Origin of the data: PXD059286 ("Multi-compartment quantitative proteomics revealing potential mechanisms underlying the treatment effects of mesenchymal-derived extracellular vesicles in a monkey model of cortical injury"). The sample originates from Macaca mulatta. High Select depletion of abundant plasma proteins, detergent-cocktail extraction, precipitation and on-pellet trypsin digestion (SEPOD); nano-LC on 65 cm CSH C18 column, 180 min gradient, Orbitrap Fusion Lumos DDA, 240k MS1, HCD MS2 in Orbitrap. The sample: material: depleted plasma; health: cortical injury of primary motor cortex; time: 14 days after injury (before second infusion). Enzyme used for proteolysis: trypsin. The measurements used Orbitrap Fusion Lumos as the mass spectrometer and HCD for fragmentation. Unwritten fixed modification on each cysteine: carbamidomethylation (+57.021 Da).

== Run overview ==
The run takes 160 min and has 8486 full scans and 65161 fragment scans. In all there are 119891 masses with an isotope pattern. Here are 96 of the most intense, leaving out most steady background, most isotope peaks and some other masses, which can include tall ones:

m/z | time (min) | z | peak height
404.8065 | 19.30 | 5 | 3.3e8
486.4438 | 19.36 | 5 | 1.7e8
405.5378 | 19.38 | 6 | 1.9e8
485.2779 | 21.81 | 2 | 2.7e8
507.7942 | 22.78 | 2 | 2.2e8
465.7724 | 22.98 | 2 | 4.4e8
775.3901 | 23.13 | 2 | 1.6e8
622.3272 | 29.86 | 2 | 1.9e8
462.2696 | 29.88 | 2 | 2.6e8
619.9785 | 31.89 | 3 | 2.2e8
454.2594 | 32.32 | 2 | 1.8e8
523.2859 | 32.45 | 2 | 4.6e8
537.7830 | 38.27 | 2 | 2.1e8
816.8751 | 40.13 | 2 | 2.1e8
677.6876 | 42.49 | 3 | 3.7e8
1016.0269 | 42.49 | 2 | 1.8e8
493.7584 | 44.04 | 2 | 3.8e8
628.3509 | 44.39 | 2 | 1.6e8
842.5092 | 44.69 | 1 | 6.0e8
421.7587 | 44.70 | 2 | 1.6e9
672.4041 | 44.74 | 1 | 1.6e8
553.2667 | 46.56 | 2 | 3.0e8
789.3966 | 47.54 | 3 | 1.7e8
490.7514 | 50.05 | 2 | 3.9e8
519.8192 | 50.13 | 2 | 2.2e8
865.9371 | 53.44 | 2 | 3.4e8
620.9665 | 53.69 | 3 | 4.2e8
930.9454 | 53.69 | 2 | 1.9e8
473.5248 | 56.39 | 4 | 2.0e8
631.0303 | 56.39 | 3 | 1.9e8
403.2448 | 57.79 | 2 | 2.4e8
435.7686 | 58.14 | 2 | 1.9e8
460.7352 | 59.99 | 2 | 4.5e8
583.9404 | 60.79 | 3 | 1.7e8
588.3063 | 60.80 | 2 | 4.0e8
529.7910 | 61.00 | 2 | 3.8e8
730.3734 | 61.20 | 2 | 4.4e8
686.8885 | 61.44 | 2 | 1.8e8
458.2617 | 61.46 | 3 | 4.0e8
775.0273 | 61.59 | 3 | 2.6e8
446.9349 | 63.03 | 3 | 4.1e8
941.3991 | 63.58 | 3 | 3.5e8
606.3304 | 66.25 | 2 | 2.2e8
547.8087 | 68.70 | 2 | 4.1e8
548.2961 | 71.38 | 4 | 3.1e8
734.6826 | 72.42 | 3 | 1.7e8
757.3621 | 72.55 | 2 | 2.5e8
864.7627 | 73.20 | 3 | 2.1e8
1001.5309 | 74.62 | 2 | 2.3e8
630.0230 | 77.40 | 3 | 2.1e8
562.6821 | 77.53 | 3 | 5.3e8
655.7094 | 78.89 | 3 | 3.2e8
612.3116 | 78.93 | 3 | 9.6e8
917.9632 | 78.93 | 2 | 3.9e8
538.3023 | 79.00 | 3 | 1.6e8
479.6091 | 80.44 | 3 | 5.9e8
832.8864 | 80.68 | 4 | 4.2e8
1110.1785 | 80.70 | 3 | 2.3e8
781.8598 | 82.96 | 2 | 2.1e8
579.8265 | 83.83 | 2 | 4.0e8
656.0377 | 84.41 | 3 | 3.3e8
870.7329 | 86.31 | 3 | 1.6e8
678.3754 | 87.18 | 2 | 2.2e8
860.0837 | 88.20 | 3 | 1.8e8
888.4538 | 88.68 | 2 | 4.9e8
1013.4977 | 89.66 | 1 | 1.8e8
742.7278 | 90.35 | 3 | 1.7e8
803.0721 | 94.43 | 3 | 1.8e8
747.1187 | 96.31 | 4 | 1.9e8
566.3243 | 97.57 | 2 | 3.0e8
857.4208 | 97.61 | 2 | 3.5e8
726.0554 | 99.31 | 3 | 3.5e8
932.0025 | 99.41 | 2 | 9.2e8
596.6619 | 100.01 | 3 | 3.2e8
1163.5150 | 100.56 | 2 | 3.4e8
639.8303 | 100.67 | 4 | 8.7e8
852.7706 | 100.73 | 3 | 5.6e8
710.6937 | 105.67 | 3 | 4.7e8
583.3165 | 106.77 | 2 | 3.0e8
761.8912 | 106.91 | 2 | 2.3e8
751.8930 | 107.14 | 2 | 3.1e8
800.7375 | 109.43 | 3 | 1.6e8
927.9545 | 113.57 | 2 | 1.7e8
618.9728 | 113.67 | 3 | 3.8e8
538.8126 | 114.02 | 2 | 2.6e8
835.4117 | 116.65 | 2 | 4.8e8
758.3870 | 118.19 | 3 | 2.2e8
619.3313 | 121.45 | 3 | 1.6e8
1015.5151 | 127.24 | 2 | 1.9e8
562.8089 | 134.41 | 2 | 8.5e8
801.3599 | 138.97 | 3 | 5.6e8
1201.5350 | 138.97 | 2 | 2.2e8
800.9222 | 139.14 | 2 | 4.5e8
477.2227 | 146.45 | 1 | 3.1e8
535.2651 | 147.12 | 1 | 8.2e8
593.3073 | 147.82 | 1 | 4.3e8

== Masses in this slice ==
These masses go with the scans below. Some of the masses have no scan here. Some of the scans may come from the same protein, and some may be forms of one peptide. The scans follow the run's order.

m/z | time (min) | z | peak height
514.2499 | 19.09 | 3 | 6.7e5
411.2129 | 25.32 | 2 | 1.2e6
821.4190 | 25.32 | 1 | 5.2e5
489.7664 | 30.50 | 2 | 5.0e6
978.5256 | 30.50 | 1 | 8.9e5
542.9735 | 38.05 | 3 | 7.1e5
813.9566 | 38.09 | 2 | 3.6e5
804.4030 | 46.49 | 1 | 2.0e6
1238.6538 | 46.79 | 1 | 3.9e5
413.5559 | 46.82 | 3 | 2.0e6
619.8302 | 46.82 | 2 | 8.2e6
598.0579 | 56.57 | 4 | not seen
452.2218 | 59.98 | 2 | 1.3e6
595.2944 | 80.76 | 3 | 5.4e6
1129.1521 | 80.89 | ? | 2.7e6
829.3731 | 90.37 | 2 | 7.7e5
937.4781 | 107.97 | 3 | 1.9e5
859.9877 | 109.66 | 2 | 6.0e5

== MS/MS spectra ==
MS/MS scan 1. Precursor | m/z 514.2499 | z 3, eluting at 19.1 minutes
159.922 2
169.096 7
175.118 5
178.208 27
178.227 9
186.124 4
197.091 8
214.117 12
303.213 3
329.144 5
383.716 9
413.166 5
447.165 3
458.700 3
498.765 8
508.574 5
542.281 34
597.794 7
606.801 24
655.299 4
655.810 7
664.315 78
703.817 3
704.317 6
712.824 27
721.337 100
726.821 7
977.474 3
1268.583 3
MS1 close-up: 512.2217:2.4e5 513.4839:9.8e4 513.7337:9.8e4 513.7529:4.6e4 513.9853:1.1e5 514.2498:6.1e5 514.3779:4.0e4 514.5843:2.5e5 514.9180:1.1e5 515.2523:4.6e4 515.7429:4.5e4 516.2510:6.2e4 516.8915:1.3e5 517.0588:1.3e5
Proposed sequence: VNDESTEGRKSYR [99%]
From: Apolipoprotein B-100 (APOB, F7CEU1)
Fragment assignments:
721.337 y12++
664.315 y11++
542.281 y9++
712.824 y12-NH3++
606.801 y10++
214.117 b2
383.716 y6++
498.765 y8++
197.091 b2-NH3
655.810 y11-NH3++
597.794 y10-H2O++
329.144 b3
508.574 precursor-NH3+++
175.118 y1
186.124 a2
655.299 y11-H2O++

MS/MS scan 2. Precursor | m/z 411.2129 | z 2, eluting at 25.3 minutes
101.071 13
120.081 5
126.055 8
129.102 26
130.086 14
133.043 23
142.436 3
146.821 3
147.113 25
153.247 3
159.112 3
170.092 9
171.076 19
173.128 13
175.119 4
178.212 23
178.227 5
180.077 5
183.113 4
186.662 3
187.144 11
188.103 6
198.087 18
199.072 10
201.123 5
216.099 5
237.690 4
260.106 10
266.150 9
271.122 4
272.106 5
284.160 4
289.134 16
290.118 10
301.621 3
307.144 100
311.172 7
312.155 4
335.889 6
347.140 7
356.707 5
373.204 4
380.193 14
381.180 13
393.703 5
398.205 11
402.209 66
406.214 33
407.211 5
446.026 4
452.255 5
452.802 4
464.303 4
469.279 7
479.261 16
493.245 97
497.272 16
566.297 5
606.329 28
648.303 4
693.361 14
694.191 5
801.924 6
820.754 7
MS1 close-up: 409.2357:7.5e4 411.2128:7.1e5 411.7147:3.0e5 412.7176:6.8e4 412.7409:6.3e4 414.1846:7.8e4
Proposed sequence: QSLSVCK [99%]
From: Apolipoprotein B-100 (APOB, F7CEU1)
Fragment assignments:
307.144 y2
493.245 y4
402.209 precursor-H2O++
406.214 y3
606.329 y5
129.102 y1-H2O
147.113 y1
133.043 imm C(cam)
198.087 b2-H2O
289.134 y2-H2O
497.272 b5-H2O
130.086 y1-NH3
693.361 y6
101.071 a1
173.128 internal-SL-CO
398.205 b4-H2O
260.106 internal-VC
290.118 y2-NH3
199.072 b2-NH3
347.140 internal-SVC
311.172 b3-H2O
188.103 a2
216.099 b2
201.123 internal-SL
312.155 b3-NH3
183.113 internal-SL-H2O

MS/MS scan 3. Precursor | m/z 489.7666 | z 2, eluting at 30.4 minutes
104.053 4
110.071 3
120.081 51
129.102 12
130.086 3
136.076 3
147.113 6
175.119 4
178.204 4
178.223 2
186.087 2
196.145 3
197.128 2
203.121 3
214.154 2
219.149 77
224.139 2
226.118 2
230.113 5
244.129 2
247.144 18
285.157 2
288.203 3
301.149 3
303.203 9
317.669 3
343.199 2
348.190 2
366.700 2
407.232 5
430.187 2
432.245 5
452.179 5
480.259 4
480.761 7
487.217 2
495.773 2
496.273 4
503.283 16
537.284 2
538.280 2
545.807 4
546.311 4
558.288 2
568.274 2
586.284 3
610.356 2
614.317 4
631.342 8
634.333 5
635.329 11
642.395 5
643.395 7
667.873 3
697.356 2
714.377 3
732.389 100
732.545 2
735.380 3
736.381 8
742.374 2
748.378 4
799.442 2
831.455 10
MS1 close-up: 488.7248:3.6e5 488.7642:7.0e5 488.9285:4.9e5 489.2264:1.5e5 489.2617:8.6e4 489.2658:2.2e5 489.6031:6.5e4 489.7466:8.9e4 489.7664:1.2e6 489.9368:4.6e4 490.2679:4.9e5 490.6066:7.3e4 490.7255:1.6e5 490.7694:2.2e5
Proposed sequence: FVTQAEGVK [99%]
From: Apolipoprotein B-100 (APOB, F7CEU1)
Fragment assignments:
732.389 y7
219.149 a2
120.081 imm F
247.144 b2
503.283 y5
129.102 y1-H2O
831.455 y8
303.203 y3
631.342 y6
480.761 precursor-H2O++
147.113 y1
432.245 y4
230.113 internal-TQ
614.317 y6-NH3
714.377 y7-H2O
301.149 internal-TQA
130.086 y1-NH3
366.700 y7++
348.190 b3

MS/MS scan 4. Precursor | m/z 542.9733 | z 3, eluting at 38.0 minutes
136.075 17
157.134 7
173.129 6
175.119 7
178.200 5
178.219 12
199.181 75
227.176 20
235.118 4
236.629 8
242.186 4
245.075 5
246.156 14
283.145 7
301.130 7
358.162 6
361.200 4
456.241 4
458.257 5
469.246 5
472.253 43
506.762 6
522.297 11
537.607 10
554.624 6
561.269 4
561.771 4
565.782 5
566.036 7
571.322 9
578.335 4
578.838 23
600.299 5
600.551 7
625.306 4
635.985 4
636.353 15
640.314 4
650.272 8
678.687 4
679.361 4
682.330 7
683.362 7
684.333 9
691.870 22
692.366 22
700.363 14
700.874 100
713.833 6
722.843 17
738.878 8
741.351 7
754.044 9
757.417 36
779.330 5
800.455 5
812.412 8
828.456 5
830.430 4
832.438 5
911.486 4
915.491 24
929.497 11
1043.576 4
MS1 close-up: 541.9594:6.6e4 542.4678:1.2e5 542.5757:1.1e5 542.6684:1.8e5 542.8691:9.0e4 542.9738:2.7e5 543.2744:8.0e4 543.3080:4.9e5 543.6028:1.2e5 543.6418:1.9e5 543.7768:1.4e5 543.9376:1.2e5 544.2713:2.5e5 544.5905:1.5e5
Proposed sequence: LIEDLKSKEVPEAR [99%]
From: Apolipoprotein B-100 (APOB, F7CEU1)
Fragment assignments:
700.874 y12++
199.181 a2
472.253 y4
757.417 y13++
915.491 y8
578.838 y10++
692.366 y12-NH3++
691.870 y12-H2O++
227.176 b2
636.353 y11++
246.156 y2
700.363 y6
522.297 y9++
571.322 y5
236.629 y4++
175.119 y1
358.162 internal-IED
245.075 internal-ED
828.456 y7
578.335 b10++
242.186 internal-LK

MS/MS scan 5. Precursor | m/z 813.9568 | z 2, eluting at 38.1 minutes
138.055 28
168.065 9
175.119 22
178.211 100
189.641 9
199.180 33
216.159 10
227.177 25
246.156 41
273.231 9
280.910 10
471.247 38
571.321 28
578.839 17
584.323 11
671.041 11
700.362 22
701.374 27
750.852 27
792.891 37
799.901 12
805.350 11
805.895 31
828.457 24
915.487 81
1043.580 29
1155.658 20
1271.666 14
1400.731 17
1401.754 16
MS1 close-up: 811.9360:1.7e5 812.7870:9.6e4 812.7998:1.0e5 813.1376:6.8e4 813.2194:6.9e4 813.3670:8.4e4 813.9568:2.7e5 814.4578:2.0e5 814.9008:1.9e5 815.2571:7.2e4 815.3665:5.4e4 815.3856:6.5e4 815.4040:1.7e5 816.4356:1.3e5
Same neutral mass as scan 4, at another charge and at about the same time. The peaks in common include that scan's b2, y1, y2, y5, y6, y7, y8 and y10++.
Proposed sequence: LIEDLKSKEVPEAR [99%]
From: Apolipoprotein B-100 (APOB, F7CEU1)
Fragment assignments:
915.487 y8
246.156 y2
471.247 b4
199.180 a2
1043.580 y9
571.321 y5
227.177 b2
828.457 y7
700.362 y6
175.119 y1
1155.658 b10
1400.731 y12
578.839 y10++
584.323 b5

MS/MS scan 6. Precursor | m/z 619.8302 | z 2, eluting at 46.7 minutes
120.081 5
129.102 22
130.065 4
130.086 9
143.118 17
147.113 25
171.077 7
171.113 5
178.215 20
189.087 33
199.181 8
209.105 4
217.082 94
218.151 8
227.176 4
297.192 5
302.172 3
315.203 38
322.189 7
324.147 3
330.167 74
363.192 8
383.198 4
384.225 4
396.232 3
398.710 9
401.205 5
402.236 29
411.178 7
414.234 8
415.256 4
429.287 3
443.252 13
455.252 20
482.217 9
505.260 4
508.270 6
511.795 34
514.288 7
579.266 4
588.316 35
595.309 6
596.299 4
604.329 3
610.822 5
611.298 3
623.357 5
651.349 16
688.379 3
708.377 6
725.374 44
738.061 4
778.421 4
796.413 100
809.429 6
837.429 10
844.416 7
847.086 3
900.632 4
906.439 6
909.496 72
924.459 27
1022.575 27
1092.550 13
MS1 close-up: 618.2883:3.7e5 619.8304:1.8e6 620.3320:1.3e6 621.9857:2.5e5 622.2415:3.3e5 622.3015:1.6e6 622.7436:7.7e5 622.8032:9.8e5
Proposed sequence: SEIIAHWSPAK [99%]
From: Apolipoprotein B-100 (APOB, F7CEU1)
Fragment assignments:
796.413 y7
217.082 b2
330.167 b3
909.496 y8
725.374 y6
315.203 y3
588.316 y5
511.795 y9++
189.087 a2
402.236 y4
924.459 b8
1022.575 y9
147.113 y1
129.102 y1-H2O
455.252 y8++
651.349 b6
443.252 b4
1092.550 b10
837.429 b7
482.217 internal-AHWS
130.086 y1-NH3
398.710 y7++
363.192 y6++
199.181 internal-II-CO
218.151 y2
322.189 internal-IAH
514.288 b5
411.178 internal-HWS
809.429 a7
508.270 internal-IAHW
610.822 precursor-H2O++
623.357 a6
297.192 y3-H2O
227.176 internal-II
209.105 internal-AH
384.225 y4-H2O
415.256 a4
324.147 internal-HW
302.172 a3

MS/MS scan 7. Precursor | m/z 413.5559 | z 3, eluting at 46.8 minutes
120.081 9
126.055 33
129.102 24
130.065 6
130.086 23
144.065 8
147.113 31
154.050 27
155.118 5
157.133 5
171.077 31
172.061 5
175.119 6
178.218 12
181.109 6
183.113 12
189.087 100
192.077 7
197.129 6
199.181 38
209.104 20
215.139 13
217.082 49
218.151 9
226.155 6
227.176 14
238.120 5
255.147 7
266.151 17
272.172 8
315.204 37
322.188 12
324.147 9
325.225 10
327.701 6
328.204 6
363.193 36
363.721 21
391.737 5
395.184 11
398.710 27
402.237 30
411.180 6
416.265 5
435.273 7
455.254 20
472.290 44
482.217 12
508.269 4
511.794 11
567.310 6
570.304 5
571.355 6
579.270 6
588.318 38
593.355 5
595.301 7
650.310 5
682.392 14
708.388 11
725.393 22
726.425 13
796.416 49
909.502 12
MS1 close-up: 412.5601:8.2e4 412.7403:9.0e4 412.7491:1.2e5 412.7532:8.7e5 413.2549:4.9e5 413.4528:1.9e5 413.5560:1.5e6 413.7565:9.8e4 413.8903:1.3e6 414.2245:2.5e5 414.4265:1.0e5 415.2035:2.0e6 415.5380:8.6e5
The same neutral mass as scan 6, at another charge and at about the same time. The peaks in common include scan 6's y4, y5, y6++, y7, y7++, y8, y8++ and y9++.
Proposed sequence: SEIIAHWSPAK [99%]
From: Apolipoprotein B-100 (APOB, F7CEU1)
Fragment assignments:
189.087 a2
796.416 y7
217.082 b2
588.318 y5
199.181 internal-II-CO
315.204 y3
363.193 y6++
147.113 y1
402.237 y4
398.710 y7++
129.102 y1-H2O
130.086 y1-NH3
455.254 y8++
209.104 internal-AH
227.176 internal-II
322.188 internal-IAH
909.502 y8
482.217 internal-AHWS
395.184 internal-AHW
511.794 y9++
218.151 y2
324.147 internal-HW
435.273 internal-IIAH
411.180 internal-HWS
567.310 y10-H2O++
181.109 internal-AH-CO
570.304 y5-H2O
508.269 internal-IAHW

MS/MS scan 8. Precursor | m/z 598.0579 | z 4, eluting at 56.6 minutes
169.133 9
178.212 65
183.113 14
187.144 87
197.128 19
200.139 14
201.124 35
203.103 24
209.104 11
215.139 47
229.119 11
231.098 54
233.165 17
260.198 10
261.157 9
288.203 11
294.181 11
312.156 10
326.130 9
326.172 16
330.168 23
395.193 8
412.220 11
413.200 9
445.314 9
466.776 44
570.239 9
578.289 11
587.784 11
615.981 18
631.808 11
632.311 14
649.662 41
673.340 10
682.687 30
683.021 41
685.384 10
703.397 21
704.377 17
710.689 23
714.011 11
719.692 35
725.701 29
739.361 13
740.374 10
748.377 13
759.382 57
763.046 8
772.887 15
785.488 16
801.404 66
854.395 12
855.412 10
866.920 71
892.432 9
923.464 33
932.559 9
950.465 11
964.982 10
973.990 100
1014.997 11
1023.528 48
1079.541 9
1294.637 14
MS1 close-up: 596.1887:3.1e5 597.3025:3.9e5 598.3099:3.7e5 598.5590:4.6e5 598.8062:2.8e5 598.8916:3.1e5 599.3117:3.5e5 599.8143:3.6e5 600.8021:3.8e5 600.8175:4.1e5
Proposed sequence: ITEVTLMGHLSCDTKEEGKIK [99%]
From: Apolipoprotein B-100 (APOB, F7CEU1)
Fragment assignments:
973.990 y17++
187.144 a2
866.920 y15++
801.404 y14++
759.382 y20+++
231.098 internal-TE
1023.528 y18++
215.139 b2
466.776 y8++
683.021 y18+++ iso1
649.662 y17+++
201.124 internal-VT
923.464 y16++
682.687 y18+++
725.701 y19+++
203.103 internal-TE-CO
330.168 internal-TEV
710.689 b19+++
703.397 y6
197.128 b2-H2O
615.981 y16+++
326.172 b3-H2O
772.887 y13++
183.113 internal-VT-H2O
1294.637 y11
748.377 b20+++
229.119 internal-EV
578.289 y15+++
260.198 y2
312.156 internal-TEV-H2O
964.982 y17-H2O++
685.384 y6-H2O
445.314 y4
326.130 internal-MGH
1079.541 y19-NH3++

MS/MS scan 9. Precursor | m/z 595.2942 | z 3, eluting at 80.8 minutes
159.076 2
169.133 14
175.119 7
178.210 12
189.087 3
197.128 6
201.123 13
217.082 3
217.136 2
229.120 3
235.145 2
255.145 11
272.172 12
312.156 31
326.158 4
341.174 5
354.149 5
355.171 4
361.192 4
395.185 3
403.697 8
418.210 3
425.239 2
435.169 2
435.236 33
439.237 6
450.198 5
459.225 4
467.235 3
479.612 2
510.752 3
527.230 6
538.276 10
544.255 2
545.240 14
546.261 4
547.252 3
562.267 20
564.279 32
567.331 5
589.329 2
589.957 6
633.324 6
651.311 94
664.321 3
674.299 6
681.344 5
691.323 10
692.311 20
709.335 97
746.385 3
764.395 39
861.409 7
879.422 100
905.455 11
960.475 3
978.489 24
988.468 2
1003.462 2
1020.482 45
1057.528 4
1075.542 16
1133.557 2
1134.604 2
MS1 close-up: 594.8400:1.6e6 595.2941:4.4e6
Proposed sequence: KMTSNFPVDLSEYPR [99%]
From: Apolipoprotein B-100 (APOB, F7CEU1)
Fragment assignments:
879.422 y7
709.335 b6
651.311 y5
1020.482 b9
764.395 y6
435.236 y3
564.279 y4
312.156 internal-PVD
978.489 y8
692.311 b6-NH3
562.267 b5
1075.542 y9
545.240 b5-NH3
169.133 internal-PV-CO
201.123 internal-LS
272.172 y2
255.145 y2-NH3
905.455 b8
538.276 y9++
691.323 b6-H2O
403.697 b7++
861.409 y7-H2O
175.119 y1
197.128 internal-PV
450.198 internal-TSNF
681.344 a6
355.171 b6++
1057.528 y9-H2O
459.225 internal-FPVD
361.192 b3
326.158 y5++
189.087 internal-TS
960.475 y8-H2O
418.210 y3-NH3
395.185 b7-NH3++
746.385 y6-H2O
217.082 internal-SE
547.252 y4-NH3
229.120 internal-DL
1003.462 b9-NH3
544.255 b5-H2O
425.239 internal-PVDL
1133.557 b10

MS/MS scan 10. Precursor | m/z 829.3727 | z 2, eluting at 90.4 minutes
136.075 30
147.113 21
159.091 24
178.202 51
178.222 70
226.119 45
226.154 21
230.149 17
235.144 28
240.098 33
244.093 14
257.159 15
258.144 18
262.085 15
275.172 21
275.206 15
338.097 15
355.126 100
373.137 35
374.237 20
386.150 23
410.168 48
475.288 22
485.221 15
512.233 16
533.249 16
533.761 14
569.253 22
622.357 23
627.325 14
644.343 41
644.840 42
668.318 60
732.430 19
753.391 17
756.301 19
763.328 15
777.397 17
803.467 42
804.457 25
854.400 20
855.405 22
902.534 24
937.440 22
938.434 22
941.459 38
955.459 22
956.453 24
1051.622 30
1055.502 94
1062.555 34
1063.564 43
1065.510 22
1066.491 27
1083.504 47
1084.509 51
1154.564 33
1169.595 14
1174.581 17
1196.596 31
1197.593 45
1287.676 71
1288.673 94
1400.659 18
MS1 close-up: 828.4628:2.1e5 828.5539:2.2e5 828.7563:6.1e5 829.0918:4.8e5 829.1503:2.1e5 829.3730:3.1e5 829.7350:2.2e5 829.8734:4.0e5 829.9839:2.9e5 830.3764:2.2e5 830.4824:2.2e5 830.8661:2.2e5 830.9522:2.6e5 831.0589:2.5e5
Proposed sequence: EQDMVNGMMFTVQK [99%]
From: Apolipoprotein B-100 (APOB, F7CEU1)
Fragment assignments:
355.126 b3-H2O
1055.502 y9
941.459 y8
373.137 b3
240.098 b2-H2O
1154.564 y10
622.357 y5
475.288 y4
147.113 y1
275.172 y2
374.237 y3
756.301 b7-H2O
258.144 y2-NH3
753.391 y6
257.159 y2-H2O

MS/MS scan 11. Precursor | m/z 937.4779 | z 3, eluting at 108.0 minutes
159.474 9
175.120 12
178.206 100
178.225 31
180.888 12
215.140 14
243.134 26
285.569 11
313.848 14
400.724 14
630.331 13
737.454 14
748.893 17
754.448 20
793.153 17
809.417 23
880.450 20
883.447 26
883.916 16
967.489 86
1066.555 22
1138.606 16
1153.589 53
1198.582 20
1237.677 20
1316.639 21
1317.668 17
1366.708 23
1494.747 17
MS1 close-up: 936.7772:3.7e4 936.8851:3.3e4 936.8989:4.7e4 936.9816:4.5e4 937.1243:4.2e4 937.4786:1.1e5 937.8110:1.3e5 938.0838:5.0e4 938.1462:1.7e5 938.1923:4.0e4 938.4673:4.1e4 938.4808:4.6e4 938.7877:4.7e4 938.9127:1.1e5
Proposed sequence: LELELRPTGEVEQYSVSATYELQR [99%]
From: Apolipoprotein B-100 (APOB, F7CEU1)
Fragment assignments:
967.489 y8
1153.589 y10
243.134 b2
809.417 y6
1366.708 b12
1066.555 y9
1316.639 y11
754.448 b6
880.450 y7
1237.677 b11
1138.606 b10
215.140 a2
175.120 y1

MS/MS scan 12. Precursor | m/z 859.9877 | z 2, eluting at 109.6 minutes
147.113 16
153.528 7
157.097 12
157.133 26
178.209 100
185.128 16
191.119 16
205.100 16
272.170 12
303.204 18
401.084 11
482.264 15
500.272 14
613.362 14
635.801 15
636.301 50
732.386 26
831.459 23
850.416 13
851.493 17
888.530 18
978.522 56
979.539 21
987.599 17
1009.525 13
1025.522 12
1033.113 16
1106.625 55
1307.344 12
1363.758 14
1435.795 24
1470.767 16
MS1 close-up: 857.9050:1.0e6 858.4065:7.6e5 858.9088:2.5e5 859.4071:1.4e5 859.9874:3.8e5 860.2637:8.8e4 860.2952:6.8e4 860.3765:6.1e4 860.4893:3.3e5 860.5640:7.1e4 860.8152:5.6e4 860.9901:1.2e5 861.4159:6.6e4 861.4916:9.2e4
Against scan 3, this peptide measures about 740.44 Da heavier. The peaks in common include scan 3's y1, y3, y7 and y8. Shifted by that mass: that scan's b2 to 987.599 (b9 here).
Proposed sequence: ALVDTLKFVTQAEGVK [99%]
From: Apolipoprotein B-100 (APOB, F7CEU1)
Fragment assignments:
978.522 y9
1106.625 y10
732.386 y7
157.133 a2
1435.795 y13
831.459 y8
303.204 y3
888.530 b8
987.599 b9
185.128 b2
147.113 y1
482.264 b5-H2O
613.362 b6
500.272 b5
157.097 internal-GV

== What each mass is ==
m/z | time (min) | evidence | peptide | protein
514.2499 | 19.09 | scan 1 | VNDESTEGRKSYR | APOB
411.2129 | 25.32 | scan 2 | QSLSVCK | APOB
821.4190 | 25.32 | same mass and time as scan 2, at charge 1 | QSLSVCK | APOB
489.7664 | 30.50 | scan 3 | FVTQAEGVK | APOB
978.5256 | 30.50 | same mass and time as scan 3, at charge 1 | FVTQAEGVK | APOB
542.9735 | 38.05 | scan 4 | LIEDLKSKEVPEAR | APOB
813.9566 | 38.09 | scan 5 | LIEDLKSKEVPEAR | APOB
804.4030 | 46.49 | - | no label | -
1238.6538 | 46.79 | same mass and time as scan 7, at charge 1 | SEIIAHWSPAK | APOB
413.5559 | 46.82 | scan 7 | SEIIAHWSPAK | APOB
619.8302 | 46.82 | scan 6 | SEIIAHWSPAK | APOB
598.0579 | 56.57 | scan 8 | ITEVTLMGHLSCDTKEEGKIK | APOB
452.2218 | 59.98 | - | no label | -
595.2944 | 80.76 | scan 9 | KMTSNFPVDLSEYPR | APOB
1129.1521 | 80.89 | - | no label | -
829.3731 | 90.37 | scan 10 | EQDMVNGMMFTVQK | APOB
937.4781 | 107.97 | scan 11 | LELELRPTGEVEQYSVSATYELQR | APOB
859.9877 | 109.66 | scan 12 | ALVDTLKFVTQAEGVK | APOB

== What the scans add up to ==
- Scans 1, 2, 3, 4, 5, 6, 7, 8, 9, 10, 11 and 12: 10 peptides of Apolipoprotein B-100 (APOB, F7CEU1). These scans cover residues 743-770, 957-963, 997-1020, 1024-1039, 1075-1087, 1097-1117, 1131-1141 and 1184-1198 of its 4555 residues.